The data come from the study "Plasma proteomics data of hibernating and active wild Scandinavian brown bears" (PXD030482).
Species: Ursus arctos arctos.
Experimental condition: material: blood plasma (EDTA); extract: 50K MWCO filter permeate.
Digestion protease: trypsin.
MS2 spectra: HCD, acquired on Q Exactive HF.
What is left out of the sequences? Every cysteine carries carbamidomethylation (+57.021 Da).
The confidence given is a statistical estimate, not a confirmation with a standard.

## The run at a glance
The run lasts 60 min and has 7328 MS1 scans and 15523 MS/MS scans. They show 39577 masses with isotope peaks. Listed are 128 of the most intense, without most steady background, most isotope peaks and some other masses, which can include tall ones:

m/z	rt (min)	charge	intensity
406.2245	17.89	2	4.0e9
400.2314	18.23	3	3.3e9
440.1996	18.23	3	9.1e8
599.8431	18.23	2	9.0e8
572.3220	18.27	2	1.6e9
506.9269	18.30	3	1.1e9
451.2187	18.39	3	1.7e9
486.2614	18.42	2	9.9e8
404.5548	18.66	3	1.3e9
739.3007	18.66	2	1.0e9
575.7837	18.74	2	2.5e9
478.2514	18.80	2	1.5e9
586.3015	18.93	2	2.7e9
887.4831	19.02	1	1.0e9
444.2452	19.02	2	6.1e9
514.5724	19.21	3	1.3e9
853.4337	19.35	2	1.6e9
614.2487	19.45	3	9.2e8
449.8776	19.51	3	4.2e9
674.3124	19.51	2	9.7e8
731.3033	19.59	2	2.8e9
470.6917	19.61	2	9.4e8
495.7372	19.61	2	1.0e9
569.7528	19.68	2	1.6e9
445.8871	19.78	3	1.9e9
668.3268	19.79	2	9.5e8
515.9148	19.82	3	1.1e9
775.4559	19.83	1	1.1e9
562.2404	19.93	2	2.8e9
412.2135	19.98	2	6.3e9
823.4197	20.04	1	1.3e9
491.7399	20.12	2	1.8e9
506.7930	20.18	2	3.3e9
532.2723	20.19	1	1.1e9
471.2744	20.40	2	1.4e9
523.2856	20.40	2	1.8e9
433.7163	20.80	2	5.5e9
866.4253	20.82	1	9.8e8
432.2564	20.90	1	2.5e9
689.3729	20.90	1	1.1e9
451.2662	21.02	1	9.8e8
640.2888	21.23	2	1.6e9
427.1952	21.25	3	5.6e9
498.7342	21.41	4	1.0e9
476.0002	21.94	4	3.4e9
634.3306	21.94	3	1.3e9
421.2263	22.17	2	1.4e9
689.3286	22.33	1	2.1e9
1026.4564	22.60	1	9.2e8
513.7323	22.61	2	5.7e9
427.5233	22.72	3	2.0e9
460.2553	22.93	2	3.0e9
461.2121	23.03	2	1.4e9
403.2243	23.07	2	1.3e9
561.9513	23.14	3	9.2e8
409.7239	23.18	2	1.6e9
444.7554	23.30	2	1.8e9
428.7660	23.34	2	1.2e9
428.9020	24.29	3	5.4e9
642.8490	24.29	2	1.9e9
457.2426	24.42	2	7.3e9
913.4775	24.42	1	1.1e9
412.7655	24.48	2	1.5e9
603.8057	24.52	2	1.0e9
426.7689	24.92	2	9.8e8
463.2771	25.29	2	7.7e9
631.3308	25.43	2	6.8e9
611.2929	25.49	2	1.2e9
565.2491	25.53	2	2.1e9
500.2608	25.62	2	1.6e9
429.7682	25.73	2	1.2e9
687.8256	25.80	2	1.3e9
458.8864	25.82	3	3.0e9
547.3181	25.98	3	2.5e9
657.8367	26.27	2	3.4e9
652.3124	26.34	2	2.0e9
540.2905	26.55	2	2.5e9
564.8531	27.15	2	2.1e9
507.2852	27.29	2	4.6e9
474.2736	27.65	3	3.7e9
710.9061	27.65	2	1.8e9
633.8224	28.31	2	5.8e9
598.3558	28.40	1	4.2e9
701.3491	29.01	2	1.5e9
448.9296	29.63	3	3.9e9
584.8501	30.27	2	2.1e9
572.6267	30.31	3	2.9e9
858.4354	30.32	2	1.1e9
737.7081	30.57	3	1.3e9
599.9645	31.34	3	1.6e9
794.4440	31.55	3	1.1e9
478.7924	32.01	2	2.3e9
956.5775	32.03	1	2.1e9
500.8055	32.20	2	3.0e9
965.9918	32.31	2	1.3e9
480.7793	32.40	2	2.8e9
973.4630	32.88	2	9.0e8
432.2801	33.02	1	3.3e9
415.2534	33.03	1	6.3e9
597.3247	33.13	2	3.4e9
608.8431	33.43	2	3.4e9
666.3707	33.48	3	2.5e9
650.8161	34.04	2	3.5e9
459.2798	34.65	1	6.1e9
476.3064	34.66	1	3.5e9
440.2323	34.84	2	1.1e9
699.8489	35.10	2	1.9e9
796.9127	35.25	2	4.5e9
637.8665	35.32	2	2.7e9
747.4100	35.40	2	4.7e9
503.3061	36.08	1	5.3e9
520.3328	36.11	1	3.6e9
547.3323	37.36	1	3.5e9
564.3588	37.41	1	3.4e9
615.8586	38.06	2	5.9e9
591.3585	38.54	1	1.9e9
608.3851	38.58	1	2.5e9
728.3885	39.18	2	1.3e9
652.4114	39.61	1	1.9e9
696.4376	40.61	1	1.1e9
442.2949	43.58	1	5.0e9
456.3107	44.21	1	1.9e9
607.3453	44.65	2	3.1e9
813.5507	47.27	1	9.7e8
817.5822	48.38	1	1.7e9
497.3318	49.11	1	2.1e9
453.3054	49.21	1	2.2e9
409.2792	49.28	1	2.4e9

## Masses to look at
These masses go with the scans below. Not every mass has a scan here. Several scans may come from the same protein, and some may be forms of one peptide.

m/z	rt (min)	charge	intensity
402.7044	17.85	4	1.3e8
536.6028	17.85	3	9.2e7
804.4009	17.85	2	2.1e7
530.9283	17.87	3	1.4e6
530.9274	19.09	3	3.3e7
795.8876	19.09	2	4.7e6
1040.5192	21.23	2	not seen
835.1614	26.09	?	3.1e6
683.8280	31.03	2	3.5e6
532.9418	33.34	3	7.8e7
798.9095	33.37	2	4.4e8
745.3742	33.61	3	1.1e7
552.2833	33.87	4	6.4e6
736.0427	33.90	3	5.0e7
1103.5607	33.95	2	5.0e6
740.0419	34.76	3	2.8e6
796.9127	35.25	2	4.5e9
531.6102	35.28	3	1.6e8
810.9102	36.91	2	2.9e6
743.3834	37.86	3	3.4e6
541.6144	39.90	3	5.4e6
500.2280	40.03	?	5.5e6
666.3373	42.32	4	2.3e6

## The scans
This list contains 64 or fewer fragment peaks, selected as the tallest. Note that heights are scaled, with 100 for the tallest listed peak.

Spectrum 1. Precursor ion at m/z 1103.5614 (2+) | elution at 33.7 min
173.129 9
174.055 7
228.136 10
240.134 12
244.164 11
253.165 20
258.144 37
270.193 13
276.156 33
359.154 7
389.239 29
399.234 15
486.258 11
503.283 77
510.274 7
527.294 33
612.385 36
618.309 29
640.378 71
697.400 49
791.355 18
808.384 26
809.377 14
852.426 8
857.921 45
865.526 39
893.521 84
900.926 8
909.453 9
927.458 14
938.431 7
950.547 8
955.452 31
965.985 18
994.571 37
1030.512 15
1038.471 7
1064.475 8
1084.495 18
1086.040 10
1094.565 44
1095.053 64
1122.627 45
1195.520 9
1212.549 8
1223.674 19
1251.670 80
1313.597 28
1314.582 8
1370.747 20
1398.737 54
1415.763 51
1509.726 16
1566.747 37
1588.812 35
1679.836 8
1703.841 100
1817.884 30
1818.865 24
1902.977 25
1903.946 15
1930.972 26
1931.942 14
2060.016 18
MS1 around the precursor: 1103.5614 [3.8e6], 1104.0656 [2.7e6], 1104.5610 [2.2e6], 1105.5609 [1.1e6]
Interpretation: LREQIGPVTQEFW[Trp->Kynurenin]DNLEK 90%
From: Apolipoprotein A-I (APOA1, A0A452S0P0, Ursus americanus)
Interpreted peaks: 1703.841 = b14; 893.521 = b8; 1251.670 = b11; 503.283 = y4; 640.378 = b5; 1095.053 = parent-NH3^2; 1398.737 = b12; 697.400 = b6; 1122.627 = b10; 1094.565 = parent-H2O^2; 865.526 = a8; 994.571 = b9; 258.144 = y2-H2O; 1566.747 = y13; 612.385 = a5; 1588.812 = b13; 276.156 = y2; 527.294 = b4; 955.452 = y7; 1817.884 = b15; 389.239 = y3; 618.309 = y5; 1313.597 = y10; 1930.972 = b16; 808.384 = y6; 1902.977 = a16; 253.165 = b2-NH3; 1370.747 = a12; 1223.674 = a11; 2060.016 = b17; 791.355 = y6-NH3; 965.985 = b16^2; 1084.495 = y8; 1509.726 = y12; 1030.512 = b17^2; 399.234 = b3; 270.193 = b2; 486.258 = y4-NH3; 228.136 = int NL; 1195.520 = y9-NH3; 909.453 = b15^2; 1212.549 = y9; 852.426 = b14^2; 1679.836 = y14; 900.926 = b15-NH3^2; 359.154 = int TQE; 938.431 = y7-NH3

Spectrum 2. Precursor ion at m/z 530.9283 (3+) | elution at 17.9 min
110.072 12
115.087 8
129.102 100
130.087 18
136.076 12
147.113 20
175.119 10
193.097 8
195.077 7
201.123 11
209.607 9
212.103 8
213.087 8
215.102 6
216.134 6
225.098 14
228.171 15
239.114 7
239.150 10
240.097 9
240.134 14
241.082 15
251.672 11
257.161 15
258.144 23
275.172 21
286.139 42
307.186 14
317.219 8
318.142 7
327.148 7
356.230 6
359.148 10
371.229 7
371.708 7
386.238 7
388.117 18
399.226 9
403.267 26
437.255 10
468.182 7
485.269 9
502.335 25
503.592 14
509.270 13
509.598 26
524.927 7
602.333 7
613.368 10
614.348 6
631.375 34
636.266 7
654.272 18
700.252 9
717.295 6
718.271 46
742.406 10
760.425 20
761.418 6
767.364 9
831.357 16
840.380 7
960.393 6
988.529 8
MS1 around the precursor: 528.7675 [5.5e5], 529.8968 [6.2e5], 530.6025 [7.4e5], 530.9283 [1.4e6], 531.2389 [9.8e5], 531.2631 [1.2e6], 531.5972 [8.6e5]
Interpretation: [Gln->pyro-Glu]-QEM[Oxidation]SKDLEEVKQK 99%
From: Apolipoprotein A-I (APOA1, A0A452S0P0, Ursus americanus)
Interpreted peaks: 129.102 = y1-H2O; 718.271 = b6; 631.375 = y5; 509.598 = parent-CH4SO^3; 403.267 = y3; 502.335 = y4; 258.144 = y2-NH3; 275.172 = y2; 147.113 = y1; 760.425 = y6; 388.117 = b3; 130.087 = y1-NH3; 654.272 = b6-CH4SO; 831.357 = b7; 257.161 = y2-H2O; 241.082 = b2; 228.171 = int VK; 307.186 = y5-H2O^2; 251.672 = y4^2; 742.406 = y6-H2O; 613.368 = y5-H2O; 437.255 = y7^2; 485.269 = int EVKQ; 988.529 = y8; 213.087 = a2; 602.333 = y10^2; 371.708 = y6-H2O^2; 524.927 = parent-H2O^3; 386.238 = y3-NH3; 960.393 = b8; 216.134 = int SK; 356.230 = int VKQ; 614.348 = y5-NH3

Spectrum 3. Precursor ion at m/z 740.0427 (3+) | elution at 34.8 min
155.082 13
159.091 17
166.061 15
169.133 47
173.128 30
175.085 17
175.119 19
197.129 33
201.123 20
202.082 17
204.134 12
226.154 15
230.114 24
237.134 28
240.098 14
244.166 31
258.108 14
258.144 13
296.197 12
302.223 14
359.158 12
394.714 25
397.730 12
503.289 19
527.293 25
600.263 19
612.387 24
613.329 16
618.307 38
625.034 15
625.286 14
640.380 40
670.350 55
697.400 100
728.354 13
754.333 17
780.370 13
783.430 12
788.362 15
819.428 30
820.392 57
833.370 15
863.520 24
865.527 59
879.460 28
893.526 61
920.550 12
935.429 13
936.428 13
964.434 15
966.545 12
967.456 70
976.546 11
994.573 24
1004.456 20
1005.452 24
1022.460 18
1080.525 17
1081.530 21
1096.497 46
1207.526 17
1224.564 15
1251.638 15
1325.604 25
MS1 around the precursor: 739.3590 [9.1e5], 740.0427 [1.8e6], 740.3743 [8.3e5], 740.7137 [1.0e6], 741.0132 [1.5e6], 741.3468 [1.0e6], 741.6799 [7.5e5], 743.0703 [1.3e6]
Compared with scan 1, this peptide measures about 12.00 Da heavier. Recurring here: scan 1's b4, b5, b6, b8, b9, y4 and y5. Moved by the same mass: scan 1's y6 to 820.392, y7 to 967.456, y8 to 1096.497, y9 to 1224.564, y10 to 1325.604.
Interpretation: LREQIGPVTQEFW[Oxidation]DNLEK 90%
From: Apolipoprotein A-I (APOA1, A0A452S0P0, Ursus americanus)
Interpreted peaks: 697.400 = b6; 967.456 = y7; 893.526 = b8; 865.527 = a8; 820.392 = y6; 1096.497 = y8; 640.380 = b5; 618.307 = y5; 527.293 = b4; 1325.604 = y10; 612.387 = a5; 994.573 = b9; 503.289 = y4; 159.091 = imm. W; 1207.526 = y9-NH3; 1224.564 = y9; 258.144 = y2-H2O; 397.730 = b7^2; 359.158 = int TQE; 976.546 = b9-H2O

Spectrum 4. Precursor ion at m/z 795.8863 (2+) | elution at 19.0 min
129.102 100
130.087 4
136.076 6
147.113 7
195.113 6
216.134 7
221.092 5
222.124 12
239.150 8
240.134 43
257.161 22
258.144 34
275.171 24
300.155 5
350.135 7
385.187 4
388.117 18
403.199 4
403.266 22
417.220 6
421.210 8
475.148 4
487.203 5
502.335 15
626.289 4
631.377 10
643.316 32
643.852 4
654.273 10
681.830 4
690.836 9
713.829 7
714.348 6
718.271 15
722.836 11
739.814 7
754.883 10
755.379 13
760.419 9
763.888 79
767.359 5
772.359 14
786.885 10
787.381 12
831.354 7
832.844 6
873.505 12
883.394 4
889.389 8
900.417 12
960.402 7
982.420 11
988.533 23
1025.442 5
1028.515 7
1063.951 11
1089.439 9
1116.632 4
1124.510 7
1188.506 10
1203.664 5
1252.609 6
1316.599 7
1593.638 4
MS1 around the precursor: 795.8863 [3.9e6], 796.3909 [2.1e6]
The same neutral mass as scan 2, at another charge. Recurring here: scan 2's b8, y1, y2, y3, y4, y5, y6 and y8.
Interpretation: [Gln->pyro-Glu]-QEM[Oxidation]SKDLEEVKQK 99%
From: Apolipoprotein A-I (APOA1, A0A452S0P0, Ursus americanus)
Interpreted peaks: 129.102 = y1-H2O; 763.888 = parent-CH4SO^2; 258.144 = y2-NH3; 275.171 = y2; 988.533 = y8; 403.266 = y3; 257.161 = y2-H2O; 388.117 = b3; 502.335 = y4; 718.271 = b6; 787.381 = parent-NH3^2; 873.505 = y7; 722.836 = b12^2; 786.885 = parent-H2O^2; 654.273 = b6-CH4SO; 631.377 = y5; 1188.506 = b10; 760.419 = y6; 1089.439 = b9; 1316.599 = b11; 713.829 = b12-H2O^2; 1124.510 = b10-CH4SO; 831.354 = b7; 960.402 = b8; 147.113 = y1; 1252.609 = b11-CH4SO; 1025.442 = b9-CH4SO; 767.359 = b7-CH4SO; 487.203 = int DLEE; 1203.664 = y10; 475.148 = b4; 1116.632 = y9; 130.087 = y1-NH3

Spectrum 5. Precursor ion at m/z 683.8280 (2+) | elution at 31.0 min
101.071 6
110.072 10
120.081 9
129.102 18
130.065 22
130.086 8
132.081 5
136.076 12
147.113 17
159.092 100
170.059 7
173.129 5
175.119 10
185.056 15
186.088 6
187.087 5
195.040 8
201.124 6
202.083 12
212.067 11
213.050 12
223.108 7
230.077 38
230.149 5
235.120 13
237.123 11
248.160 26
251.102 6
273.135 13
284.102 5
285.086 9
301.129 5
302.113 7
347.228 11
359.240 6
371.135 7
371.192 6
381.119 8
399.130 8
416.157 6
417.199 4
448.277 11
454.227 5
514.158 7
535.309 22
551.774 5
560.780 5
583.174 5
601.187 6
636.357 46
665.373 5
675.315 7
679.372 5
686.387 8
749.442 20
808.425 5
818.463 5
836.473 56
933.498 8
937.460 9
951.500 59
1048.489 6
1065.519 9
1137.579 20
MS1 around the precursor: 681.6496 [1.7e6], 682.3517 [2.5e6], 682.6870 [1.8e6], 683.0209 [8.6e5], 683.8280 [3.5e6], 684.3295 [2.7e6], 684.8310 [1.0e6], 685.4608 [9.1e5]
Interpretation: DNWDSLTSTVTK 99%
From: Apolipoprotein A-I (APOA1, A0A452S0P0, Ursus americanus)
Interpreted peaks: 159.092 = imm. W; 951.500 = y9; 836.473 = y8; 636.357 = y6; 230.077 = b2; 248.160 = y2; 535.309 = y5; 749.442 = y7; 1137.579 = y10; 129.102 = y1-H2O; 147.113 = y1; 273.135 = int NW-CO; 202.083 = a2; 213.050 = b2-NH3; 212.067 = b2-H2O; 448.277 = y4; 347.228 = y3; 130.086 = y1-NH3; 399.130 = b3-NH3; 933.498 = y9-H2O; 302.113 = int WD; 675.315 = parent-NH3^2; 514.158 = b4-NH3; 201.124 = int SL; 416.157 = b3; 601.187 = b5-NH3; 560.780 = y10-NH3^2; 818.463 = y8-H2O; 230.149 = y2-H2O; 301.129 = int NW; 173.129 = int SL-CO; 417.199 = int DSLT

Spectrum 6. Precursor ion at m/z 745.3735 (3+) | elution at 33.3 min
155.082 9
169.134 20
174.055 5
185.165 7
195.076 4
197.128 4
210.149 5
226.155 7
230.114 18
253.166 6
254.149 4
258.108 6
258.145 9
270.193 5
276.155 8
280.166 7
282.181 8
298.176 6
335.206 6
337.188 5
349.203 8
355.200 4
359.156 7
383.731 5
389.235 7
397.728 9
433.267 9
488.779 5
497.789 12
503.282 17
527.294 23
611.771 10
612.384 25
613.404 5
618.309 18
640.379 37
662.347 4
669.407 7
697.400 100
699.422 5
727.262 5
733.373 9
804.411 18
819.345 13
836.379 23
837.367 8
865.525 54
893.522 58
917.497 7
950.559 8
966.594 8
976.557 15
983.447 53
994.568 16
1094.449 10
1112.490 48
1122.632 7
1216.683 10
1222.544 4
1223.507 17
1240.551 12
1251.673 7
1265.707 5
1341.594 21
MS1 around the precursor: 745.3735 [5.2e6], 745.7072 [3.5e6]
Against scan 3, the neutral mass is about 15.99 Da heavier. The peaks in common include that scan's b4, b5, b6, b7^2, b8, b9, y4 and y5. Moved by the same mass: that scan's y6 to 836.379, y7 to 983.447, y8 to 1112.490, y9 to 1240.551, y10 to 1341.594.
Interpretation: LREQIGPVTQEFW[Dioxidation]DNLEK 90%
From: Apolipoprotein A-I (APOA1, A0A452S0P0, Ursus americanus)
Interpreted peaks: 697.400 = b6; 893.522 = b8; 865.525 = a8; 983.447 = y7; 1112.490 = y8; 640.379 = b5; 612.384 = a5; 836.379 = y6; 527.294 = b4; 1341.594 = y10; 169.134 = int PV-CO; 230.114 = int TQ; 618.309 = y5; 503.282 = y4; 994.568 = b9; 976.557 = b9-H2O; 819.345 = y6-NH3; 497.789 = b9^2; 1240.551 = y9; 611.771 = y9-H2O^2; 258.145 = y2-H2O; 155.082 = int GP; 397.728 = b7^2; 349.203 = b6^2; 276.155 = y2; 1251.673 = b11; 359.156 = int TQE; 280.166 = int PVT-H2O; 1122.632 = b10; 669.407 = a6; 253.166 = b2-NH3; 298.176 = int PVT; 258.108 = int EQ; 488.779 = b9-H2O^2; 270.193 = b2; 355.200 = int GPVT; 197.128 = int PV; 1222.544 = y9-H2O; 254.149 = int GPV

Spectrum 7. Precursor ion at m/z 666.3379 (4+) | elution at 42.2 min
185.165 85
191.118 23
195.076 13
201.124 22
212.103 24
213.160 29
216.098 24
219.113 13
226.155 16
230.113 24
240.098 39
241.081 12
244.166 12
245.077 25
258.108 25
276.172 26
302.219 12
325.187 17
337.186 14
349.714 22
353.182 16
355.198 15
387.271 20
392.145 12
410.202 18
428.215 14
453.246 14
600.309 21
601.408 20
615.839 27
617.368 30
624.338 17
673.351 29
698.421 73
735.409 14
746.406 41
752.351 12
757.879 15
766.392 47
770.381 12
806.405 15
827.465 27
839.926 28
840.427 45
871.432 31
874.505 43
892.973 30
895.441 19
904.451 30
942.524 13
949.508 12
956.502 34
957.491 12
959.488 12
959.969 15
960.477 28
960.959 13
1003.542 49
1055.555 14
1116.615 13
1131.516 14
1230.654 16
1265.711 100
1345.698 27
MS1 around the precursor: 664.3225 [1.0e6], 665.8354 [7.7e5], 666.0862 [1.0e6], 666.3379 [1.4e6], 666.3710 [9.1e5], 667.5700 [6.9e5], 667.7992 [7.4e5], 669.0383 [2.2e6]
Interpretation: EQIGPVTQEFWDNLEKETEVLR with an M+2 precursor 99%
From: Apolipoprotein A-I (APOA1, A0A452S0P0, Ursus americanus)
Interpreted peaks: 1003.542 = y8; 766.392 = y12^2; 840.427 = y13^2 iso1; 874.505 = y7; 746.406 = y6; 240.098 = b2-H2O; 617.368 = y5; 904.451 = y14^2; 673.351 = y11^2; 960.477 = y15-NH3^2 iso1; 839.926 = y13^2; 1345.698 = y11; 615.839 = y10^2; 258.108 = b2; 230.113 = a2; 387.271 = y3; 895.441 = y14-H2O^2; 410.202 = b4-H2O; 624.338 = b6; 353.182 = b3-H2O; 757.879 = y12-NH3^2; 355.198 = int GPVT; 959.969 = y15-NH3^2; 428.215 = b4; 1116.615 = y9; 241.081 = b2-NH3

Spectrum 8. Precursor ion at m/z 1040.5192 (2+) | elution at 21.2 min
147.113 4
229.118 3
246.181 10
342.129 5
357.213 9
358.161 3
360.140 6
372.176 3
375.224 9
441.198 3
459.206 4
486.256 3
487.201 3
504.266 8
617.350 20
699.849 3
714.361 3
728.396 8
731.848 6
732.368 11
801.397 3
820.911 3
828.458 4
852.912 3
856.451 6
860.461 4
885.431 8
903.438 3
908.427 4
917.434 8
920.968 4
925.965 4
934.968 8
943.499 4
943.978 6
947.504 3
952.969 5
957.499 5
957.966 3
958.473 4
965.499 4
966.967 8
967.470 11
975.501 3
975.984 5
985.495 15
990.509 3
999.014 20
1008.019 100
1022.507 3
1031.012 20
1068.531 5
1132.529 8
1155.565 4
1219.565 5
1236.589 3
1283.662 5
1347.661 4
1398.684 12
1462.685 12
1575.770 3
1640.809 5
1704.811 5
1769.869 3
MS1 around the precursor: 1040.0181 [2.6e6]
Interpretation: ETEVLRQEM[Oxidation]SKDLEEVK with an M+1 precursor 99%
From: Apolipoprotein A-I (APOA1, A0A452S0P0, Ursus americanus)
Interpreted peaks: 1008.019 = parent-CH4SO^2; 617.350 = y5; 1031.012 = parent-H2O^2; 985.495 = b8; 1462.685 = b12; 1398.684 = b12-CH4SO; 967.470 = b16^2 iso1; 246.181 = y2; 375.224 = y3; 357.213 = y3-H2O; 1132.529 = b9; 504.266 = y4; 728.396 = b6; 917.434 = b15^2; 966.967 = b16^2; 731.848 = b12^2; 856.451 = b7; 360.140 = b3; 1640.809 = b14-CH4SO; 1219.565 = b10; 1068.531 = b9-CH4SO; 342.129 = b3-H2O; 1704.811 = b14; 1283.662 = b11-CH4SO; 957.499 = a8; 958.473 = b16-H2O^2 iso1; 1347.661 = b11; 147.113 = y1; 1155.565 = b10-CH4SO; 459.206 = b4; 943.499 = y16-CH4SO^2; 908.427 = b15-H2O^2; 828.458 = a7; 714.361 = y6-H2O; 947.504 = y8; 852.912 = b14^2; 358.161 = int DLE; 372.176 = int LEE; 957.966 = b16-H2O^2; 486.256 = y4-H2O; 487.201 = int DLEE; 975.501 = y16^2; 229.118 = int EV; 1575.770 = b13; 441.198 = b4-H2O

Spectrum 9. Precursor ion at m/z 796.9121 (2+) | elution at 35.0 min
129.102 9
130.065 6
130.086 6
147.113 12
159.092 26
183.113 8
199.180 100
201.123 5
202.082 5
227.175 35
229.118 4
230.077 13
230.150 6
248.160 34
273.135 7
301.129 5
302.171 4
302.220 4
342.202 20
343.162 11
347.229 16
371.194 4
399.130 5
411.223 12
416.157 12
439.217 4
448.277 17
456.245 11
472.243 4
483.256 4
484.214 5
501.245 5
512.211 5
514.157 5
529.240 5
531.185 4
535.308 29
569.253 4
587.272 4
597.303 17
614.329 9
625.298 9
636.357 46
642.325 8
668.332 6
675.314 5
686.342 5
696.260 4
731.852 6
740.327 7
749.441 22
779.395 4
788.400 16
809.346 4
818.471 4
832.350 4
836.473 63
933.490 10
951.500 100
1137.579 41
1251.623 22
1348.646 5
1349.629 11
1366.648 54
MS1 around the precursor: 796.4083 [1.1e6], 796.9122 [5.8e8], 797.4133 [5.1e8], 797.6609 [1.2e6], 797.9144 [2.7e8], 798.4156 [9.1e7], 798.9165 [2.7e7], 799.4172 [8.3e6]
Relative to scan 5, the neutral mass is about 226.17 Da heavier. Recurring here: scan 5's y3, y4, y5, y6, y7, y8, y9 and y10. Shifted by that mass: scan 5's b2 to 456.245 (b4 here), b3 to 642.325 (b5 here).
Interpretation: LLDNWDSLTSTVTK 99%
From: Apolipoprotein A-I (APOA1, A0A452S0P0, Ursus americanus)
Interpreted peaks: 951.500 = y9; 199.180 = a2; 836.473 = y8; 1366.648 = y12; 636.357 = y6; 1137.579 = y10; 227.175 = b2; 248.160 = y2; 535.308 = y5; 159.092 = imm. W; 1251.623 = y11; 749.441 = y7; 342.202 = b3; 448.277 = y4; 788.400 = parent-NH3^2; 347.229 = y3; 230.077 = int DN; 147.113 = y1; 416.157 = int DNW; 343.162 = int LDN; 456.245 = b4; 1349.629 = y12-NH3; 933.490 = y9-H2O; 129.102 = y1-H2O; 625.298 = b5-NH3; 614.329 = a5; 642.325 = b5; 183.113 = int SL-H2O; 740.327 = b6-NH3; 273.135 = int NW-CO; 230.150 = y2-H2O; 130.086 = y1-NH3; 731.852 = y13-NH3^2; 301.129 = int NW; 1348.646 = y12-H2O; 529.240 = int LDNW; 201.123 = int SL; 202.082 = int DN-CO; 675.314 = y12-NH3^2; 439.217 = b4-NH3; 531.185 = int DNWD; 302.171 = int SLT; 229.118 = int LD

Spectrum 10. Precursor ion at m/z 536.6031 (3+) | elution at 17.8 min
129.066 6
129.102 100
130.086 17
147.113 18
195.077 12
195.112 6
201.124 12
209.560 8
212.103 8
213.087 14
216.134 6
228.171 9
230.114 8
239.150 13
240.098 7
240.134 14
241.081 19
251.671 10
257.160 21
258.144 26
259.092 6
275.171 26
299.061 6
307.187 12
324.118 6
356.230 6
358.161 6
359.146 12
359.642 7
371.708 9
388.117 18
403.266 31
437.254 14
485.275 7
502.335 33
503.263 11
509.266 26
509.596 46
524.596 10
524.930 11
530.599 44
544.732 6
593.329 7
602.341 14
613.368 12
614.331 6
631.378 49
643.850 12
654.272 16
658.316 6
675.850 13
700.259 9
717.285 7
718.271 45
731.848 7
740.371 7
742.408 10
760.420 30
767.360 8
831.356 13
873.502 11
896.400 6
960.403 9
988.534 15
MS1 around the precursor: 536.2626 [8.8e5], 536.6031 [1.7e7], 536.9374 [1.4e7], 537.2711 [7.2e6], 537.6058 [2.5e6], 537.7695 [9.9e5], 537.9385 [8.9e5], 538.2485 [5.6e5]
Relative to scan 2, this peptide measures about 17.02 Da heavier. The peaks in common include scan 2's y2, y3, y4, y4^2, y5, y6, y7^2 and y8.
Interpretation: QEM[Oxidation]SKDLEEVKQK 99%
From: Apolipoprotein A-I (APOA1, A0A452S0P0, Ursus americanus)
Interpreted peaks: 129.102 = y1-H2O; 631.378 = y5; 718.271 = b6-NH3; 530.599 = parent-H2O^3; 502.335 = y4; 403.266 = y3; 760.420 = y6; 275.171 = y2; 258.144 = y2-NH3; 257.160 = y2-H2O; 241.081 = b2-NH3; 147.113 = y1; 388.117 = b3-NH3; 130.086 = y1-NH3; 988.534 = y8; 437.254 = y7^2; 675.850 = y11^2; 831.356 = b7-NH3; 643.850 = y11-CH4SO^2; 613.368 = y5-H2O; 359.146 = b6-H2O^2; 307.187 = y5-H2O^2; 873.502 = y7; 742.408 = y6-H2O; 251.671 = y4^2; 371.708 = y6-H2O^2; 960.403 = b8-NH3; 228.171 = int VK; 230.114 = a2; 240.098 = b2-H2O; 593.329 = y10-H2O^2; 485.275 = int EVKQ; 359.642 = b6-NH3^2; 740.371 = y12^2; 717.285 = b6-H2O; 658.316 = b11-H2O^2; 216.134 = int SK; 358.161 = int DLE; 356.230 = int VKQ; 259.092 = int EE; 544.732 = b9-H2O^2

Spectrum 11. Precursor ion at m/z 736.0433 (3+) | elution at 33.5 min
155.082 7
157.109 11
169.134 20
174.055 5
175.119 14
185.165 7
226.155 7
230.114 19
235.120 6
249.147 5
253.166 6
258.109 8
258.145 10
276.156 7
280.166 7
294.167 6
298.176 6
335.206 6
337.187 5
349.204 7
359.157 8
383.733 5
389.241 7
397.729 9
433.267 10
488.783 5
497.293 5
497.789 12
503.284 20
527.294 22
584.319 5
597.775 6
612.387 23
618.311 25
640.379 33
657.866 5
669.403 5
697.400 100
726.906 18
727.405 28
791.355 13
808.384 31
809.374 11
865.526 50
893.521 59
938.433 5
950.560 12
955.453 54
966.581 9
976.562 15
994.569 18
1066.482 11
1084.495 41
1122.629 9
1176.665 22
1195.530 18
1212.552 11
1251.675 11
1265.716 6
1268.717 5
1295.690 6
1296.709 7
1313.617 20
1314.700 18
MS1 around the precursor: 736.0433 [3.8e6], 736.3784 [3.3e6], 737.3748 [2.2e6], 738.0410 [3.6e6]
The same neutral mass as scan 1, in a different charge state and at about the same time. Shared peaks include that scan's y2, y3, y4, y5, y6, y7, y8 and y9.
Interpretation: LREQIGPVTQEFW[Trp->Kynurenin]DNLEK 90%
From: Apolipoprotein A-I (APOA1, A0A452S0P0, Ursus americanus)
Interpreted peaks: 697.400 = b6; 893.521 = b8; 955.453 = y7; 865.526 = a8; 1084.495 = y8; 640.379 = b5; 808.384 = y6; 618.311 = y5; 612.387 = a5; 527.294 = b4; 503.284 = y4; 230.114 = int TQ; 994.569 = b9; 1195.530 = y9-NH3; 976.562 = b9-H2O; 791.355 = y6-NH3; 497.789 = b9^2; 1066.482 = y8-H2O; 1212.552 = y9; 1251.675 = b11; 258.145 = y2-H2O; 397.729 = b7^2; 966.581 = a9; 1122.629 = b10; 359.157 = int TQE; 258.109 = int EQ; 155.082 = int GP; 276.156 = y2; 389.241 = y3; 349.204 = b6^2; 280.166 = int PVT-H2O; 253.166 = b2-NH3; 597.775 = y9-H2O^2; 298.176 = int PVT; 669.403 = a6; 938.433 = y7-NH3; 488.783 = b9-H2O^2

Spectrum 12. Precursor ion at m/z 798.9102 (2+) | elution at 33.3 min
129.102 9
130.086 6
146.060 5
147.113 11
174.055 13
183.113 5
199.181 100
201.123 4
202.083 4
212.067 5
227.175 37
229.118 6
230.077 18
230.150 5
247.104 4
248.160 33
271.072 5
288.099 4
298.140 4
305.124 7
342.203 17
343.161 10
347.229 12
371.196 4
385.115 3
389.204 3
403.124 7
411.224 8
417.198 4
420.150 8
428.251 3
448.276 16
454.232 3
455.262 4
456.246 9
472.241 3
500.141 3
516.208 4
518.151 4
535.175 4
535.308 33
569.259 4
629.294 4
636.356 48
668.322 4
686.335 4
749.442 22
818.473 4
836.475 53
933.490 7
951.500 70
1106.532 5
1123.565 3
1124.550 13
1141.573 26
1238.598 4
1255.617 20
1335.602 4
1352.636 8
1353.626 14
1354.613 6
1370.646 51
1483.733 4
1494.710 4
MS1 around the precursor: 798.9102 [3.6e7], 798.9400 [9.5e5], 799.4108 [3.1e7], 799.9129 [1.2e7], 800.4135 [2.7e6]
Relative to scan 9, the neutral mass is about 4.00 Da heavier. The peaks in common include scan 9's y2, y3, y4, y5, y6, y7, y8 and y9. Moved by the same mass: that scan's y10 to 1141.573, y11 to 1255.617, y12 to 1370.646.
Interpretation: LLDNW[Trp->Kynurenin]DSLTSTVTK 90%
From: Apolipoprotein A-I (APOA1, A0A452S0P0, Ursus americanus)
Interpreted peaks: 199.181 = a2; 951.500 = y9; 836.475 = y8; 1370.646 = y12; 636.356 = y6; 227.175 = b2; 535.308 = y5; 248.160 = y2; 1141.573 = y10; 749.442 = y7; 1255.617 = y11; 230.077 = int DN; 342.203 = b3; 448.276 = y4; 1353.626 = y12-NH3; 1124.550 = y10-NH3; 347.229 = y3; 147.113 = y1; 343.161 = int LDN; 129.102 = y1-H2O; 456.246 = b4; 420.150 = int DNW[Trp->Kynurenin]; 1352.636 = y12-H2O; 933.490 = y9-H2O; 305.124 = int NW[Trp->Kynurenin]; 229.118 = int LD; 130.086 = y1-NH3; 183.113 = int SL-H2O; 230.150 = y2-H2O; 1238.598 = y11-NH3; 201.123 = int SL; 629.294 = b5-NH3; 535.175 = int DNW[Trp->Kynurenin]D; 202.083 = int DN-CO; 417.198 = int DSLT; 1483.733 = y13; 428.251 = a4; 1123.565 = y10-H2O; 389.204 = int SLTS

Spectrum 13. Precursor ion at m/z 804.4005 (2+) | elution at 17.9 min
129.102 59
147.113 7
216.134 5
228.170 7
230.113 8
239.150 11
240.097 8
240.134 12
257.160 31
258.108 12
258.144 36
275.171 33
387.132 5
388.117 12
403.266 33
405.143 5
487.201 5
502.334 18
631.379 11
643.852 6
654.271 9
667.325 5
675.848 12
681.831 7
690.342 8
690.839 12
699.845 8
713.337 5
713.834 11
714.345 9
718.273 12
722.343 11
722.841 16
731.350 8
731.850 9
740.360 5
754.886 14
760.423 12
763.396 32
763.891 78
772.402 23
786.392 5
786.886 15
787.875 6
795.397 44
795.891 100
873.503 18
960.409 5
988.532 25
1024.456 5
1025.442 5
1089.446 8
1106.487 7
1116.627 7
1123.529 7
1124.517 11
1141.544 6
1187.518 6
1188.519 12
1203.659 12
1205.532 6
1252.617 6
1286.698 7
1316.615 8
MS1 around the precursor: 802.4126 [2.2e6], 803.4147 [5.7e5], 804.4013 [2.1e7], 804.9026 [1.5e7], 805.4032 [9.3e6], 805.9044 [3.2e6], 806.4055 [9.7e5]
Same neutral mass as scan 10, in a different charge state and at about the same time. Recurring here: scan 10's y2, y3, y4, y5, y6, y7, y8 and y11^2.
Interpretation: QEM[Oxidation]SKDLEEVKQK 99%
From: Apolipoprotein A-I (APOA1, A0A452S0P0, Ursus americanus)
Interpreted peaks: 795.891 = parent-NH3^2; 129.102 = y1-H2O; 795.397 = parent-H2O^2; 258.144 = y2-NH3; 275.171 = y2; 403.266 = y3; 257.160 = y2-H2O; 988.532 = y8; 772.402 = parent-CH4SO^2; 873.503 = y7; 502.334 = y4; 722.841 = b12-NH3^2; 1203.659 = y10; 760.423 = y6; 675.848 = y11^2; 258.108 = b2; 388.117 = b3-NH3; 1188.519 = b10-NH3; 718.273 = b6-NH3; 722.343 = b12-H2O^2; 631.379 = y5; 731.850 = y12-NH3^2; 731.350 = b12^2; 240.097 = b2-H2O; 230.113 = a2; 1089.446 = b9-NH3; 1316.615 = b11-NH3; 1286.698 = y11-CH4SO; 1116.627 = y9; 228.170 = int VK; 147.113 = y1; 1205.532 = b10; 643.852 = y11-CH4SO^2; 1187.518 = b10-H2O; 1141.544 = b10-CH4SO; 405.143 = b3; 387.132 = b3-H2O; 487.201 = int DLEE; 216.134 = int SK; 667.325 = b11^2

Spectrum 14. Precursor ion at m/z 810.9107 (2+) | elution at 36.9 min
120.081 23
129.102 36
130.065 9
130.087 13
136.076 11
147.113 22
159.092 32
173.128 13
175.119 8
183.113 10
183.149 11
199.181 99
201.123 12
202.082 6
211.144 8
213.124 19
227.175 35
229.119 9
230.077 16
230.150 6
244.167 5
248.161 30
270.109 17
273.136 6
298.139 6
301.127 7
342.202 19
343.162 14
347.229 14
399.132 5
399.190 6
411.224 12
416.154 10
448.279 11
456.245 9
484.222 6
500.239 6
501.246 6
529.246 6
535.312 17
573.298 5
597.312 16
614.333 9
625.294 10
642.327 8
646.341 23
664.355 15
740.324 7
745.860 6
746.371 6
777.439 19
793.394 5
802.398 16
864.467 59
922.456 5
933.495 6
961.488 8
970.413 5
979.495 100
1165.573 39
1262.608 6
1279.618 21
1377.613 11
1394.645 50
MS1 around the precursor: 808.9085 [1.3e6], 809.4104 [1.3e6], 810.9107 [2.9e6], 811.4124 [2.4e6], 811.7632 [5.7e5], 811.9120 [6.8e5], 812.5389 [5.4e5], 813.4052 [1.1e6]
Compared with scan 9, the neutral mass is about 28.00 Da heavier. The peaks in common include that scan's b3, b4, b5, y1, y2, y3, y4 and y5. Shifted by that mass: scan 9's y6 to 664.355, y7 to 777.439, y8 to 864.467, y9 to 979.495, y10 to 1165.573.
Interpretation: LLDNWDSLT[Formyl]STVTK 85%
From: Apolipoprotein A-I (APOA1, A0A452S0P0, Ursus americanus)
Interpreted peaks: 979.495 = y9; 199.181 = a2; 864.467 = y8; 1394.645 = y12; 1165.573 = y10; 129.102 = y1-H2O; 227.175 = b2; 159.092 = imm. W; 248.161 = y2; 646.341 = y6-H2O; 147.113 = y1; 1279.618 = y11; 777.439 = y7; 342.202 = b3; 535.312 = y5; 802.398 = parent-NH3^2; 230.077 = int DN; 664.355 = y6; 347.229 = y3; 343.162 = int LDN; 130.087 = y1-NH3; 173.128 = int SL-CO; 201.123 = int SL; 448.279 = y4; 1377.613 = y12-NH3; 183.113 = int SL-H2O; 416.154 = int DNW; 625.294 = b5-NH3; 614.333 = a5; 456.245 = b4; 229.119 = int LD; 642.327 = b5; 961.488 = y9-H2O; 740.324 = b6-NH3; 230.150 = y2-H2O; 202.082 = int DN-CO; 745.860 = y13-NH3^2

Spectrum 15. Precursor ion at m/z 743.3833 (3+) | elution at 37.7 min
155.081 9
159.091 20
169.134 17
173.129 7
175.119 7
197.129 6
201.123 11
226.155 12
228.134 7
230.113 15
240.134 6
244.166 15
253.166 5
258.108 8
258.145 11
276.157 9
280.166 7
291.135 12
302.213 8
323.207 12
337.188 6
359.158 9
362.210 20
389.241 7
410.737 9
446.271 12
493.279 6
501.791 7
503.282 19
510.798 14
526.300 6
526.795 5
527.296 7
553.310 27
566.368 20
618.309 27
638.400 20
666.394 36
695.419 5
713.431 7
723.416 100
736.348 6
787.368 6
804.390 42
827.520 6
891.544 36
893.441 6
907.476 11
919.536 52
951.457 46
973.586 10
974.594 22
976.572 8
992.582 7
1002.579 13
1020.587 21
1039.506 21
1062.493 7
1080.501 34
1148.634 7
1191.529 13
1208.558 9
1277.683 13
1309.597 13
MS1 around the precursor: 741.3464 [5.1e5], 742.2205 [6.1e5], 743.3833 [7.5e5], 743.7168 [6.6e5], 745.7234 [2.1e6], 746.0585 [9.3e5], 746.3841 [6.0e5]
Interpretation: [Delta:H(2)C(2)]-LREQIGPVTQEFWDNLEK 40%
From: Apolipoprotein A-I (APOA1, A0A452S0P0, Ursus americanus), if the peptide is right
Interpreted peaks: 723.416 = b6; 919.536 = b8; 951.457 = y7; 804.390 = y6; 891.544 = a8; 666.394 = b5; 1080.501 = y8; 553.310 = b4; 618.309 = y5; 1020.587 = b9; 362.210 = b6^2; 638.400 = a5; 159.091 = imm. W; 503.282 = y4; 169.134 = int PV-CO; 230.113 = int TQ; 510.798 = b9^2; 1309.597 = y10; 1277.683 = b11; 1191.529 = y9-NH3; 1002.579 = b9-H2O; 258.145 = y2-H2O; 201.123 = int VT; 155.081 = int GP; 410.737 = b7^2; 276.157 = y2; 359.158 = int TQE; 1208.558 = y9; 258.108 = int EQ; 1148.634 = b10; 501.791 = b9-H2O^2; 228.134 = int NL; 527.296 = int REQI; 389.241 = y3; 1062.493 = y8-H2O; 173.129 = int VT-CO; 893.441 = y15-H2O^2; 197.129 = int PV; 787.368 = y6-NH3; 695.419 = a6

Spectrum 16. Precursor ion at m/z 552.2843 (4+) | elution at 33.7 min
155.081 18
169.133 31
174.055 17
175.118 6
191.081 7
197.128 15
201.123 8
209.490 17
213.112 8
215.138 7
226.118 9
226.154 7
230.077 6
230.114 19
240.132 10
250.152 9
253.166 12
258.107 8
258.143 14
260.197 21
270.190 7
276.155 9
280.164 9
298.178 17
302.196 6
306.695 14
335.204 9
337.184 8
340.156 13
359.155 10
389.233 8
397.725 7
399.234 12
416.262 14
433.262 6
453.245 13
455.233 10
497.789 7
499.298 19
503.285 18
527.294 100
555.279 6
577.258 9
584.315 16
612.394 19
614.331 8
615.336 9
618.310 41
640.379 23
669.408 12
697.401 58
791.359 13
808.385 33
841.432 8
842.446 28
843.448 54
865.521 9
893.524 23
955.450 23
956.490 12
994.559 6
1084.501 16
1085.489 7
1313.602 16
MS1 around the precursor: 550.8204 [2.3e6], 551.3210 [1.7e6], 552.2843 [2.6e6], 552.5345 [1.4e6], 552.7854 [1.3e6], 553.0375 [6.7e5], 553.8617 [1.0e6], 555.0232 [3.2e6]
The same neutral mass as scan 11, at another charge and at about the same time. Shared peaks include that scan's b9^2, y2, y3, y4, y5, y6, y7 and y8.
Interpretation: LREQIGPVTQEFW[Trp->Kynurenin]DNLEK 90%
From: Apolipoprotein A-I (APOA1, A0A452S0P0, Ursus americanus)
Interpreted peaks: 527.294 = b4; 697.401 = b6; 618.310 = y5; 808.385 = y6; 169.133 = int PV-CO; 893.524 = b8; 955.450 = y7; 640.379 = b5; 230.114 = int TQ; 499.298 = a4; 503.285 = y4; 155.081 = int GP; 298.178 = int PVT; 1084.501 = y8; 1313.602 = y10; 197.128 = int PV; 258.143 = y2-H2O; 791.359 = y6-NH3; 669.408 = a6; 253.166 = b2-NH3; 399.234 = b3; 359.155 = int TQE; 276.155 = y2; 280.164 = int PVT-H2O; 865.521 = a8; 201.123 = int VT; 389.233 = y3; 258.107 = int EQ; 270.190 = b2; 397.725 = b7^2; 497.789 = b9^2; 994.559 = b9; 230.077 = int DN; 555.279 = int PVTQE

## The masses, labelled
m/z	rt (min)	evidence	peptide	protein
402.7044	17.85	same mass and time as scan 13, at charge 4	QEM[Oxidation]SKDLEEVKQK	APOA1
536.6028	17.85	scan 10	QEM[Oxidation]SKDLEEVKQK	APOA1
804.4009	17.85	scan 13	QEM[Oxidation]SKDLEEVKQK	APOA1
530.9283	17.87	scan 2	[Gln->pyro-Glu]-QEM[Oxidation]SKDLEEVKQK	APOA1
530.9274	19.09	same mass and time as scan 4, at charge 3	[Gln->pyro-Glu]-QEM[Oxidation]SKDLEEVKQK	APOA1
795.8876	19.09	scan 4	[Gln->pyro-Glu]-QEM[Oxidation]SKDLEEVKQK	APOA1
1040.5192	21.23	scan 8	ETEVLRQEM[Oxidation]SKDLEEVK with an M+1 precursor	APOA1
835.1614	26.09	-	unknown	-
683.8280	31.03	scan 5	DNWDSLTSTVTK	APOA1
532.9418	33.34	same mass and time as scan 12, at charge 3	LLDNW[Trp->Kynurenin]DSLTSTVTK	APOA1
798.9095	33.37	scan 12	LLDNW[Trp->Kynurenin]DSLTSTVTK	APOA1
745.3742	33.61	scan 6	LREQIGPVTQEFW[Dioxidation]DNLEK	APOA1
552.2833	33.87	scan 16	LREQIGPVTQEFW[Trp->Kynurenin]DNLEK	APOA1
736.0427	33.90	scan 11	LREQIGPVTQEFW[Trp->Kynurenin]DNLEK	APOA1
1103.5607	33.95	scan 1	LREQIGPVTQEFW[Trp->Kynurenin]DNLEK	APOA1
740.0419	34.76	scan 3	LREQIGPVTQEFW[Oxidation]DNLEK	APOA1
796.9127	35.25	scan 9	LLDNWDSLTSTVTK	APOA1
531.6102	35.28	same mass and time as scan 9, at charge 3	LLDNWDSLTSTVTK	APOA1
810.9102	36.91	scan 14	LLDNWDSLT[Formyl]STVTK	APOA1
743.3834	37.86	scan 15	[Delta:H(2)C(2)]-LREQIGPVTQEFWDNLEK (only a guess)	APOA1, if the peptide is right
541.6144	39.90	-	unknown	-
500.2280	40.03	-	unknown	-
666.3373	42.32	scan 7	EQIGPVTQEFWDNLEKETEVLR with an M+2 precursor	APOA1

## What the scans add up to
- Scans 1, 2, 3, 4, 5, 6, 7, 8, 9, 10, 11, 12, 13, 14 and 16: 6 peptides of Apolipoprotein A-I (APOA1, A0A452S0P0, Ursus americanus). These scans cover residues 69-119 of its 266 residues. Scan 15 may belong here too.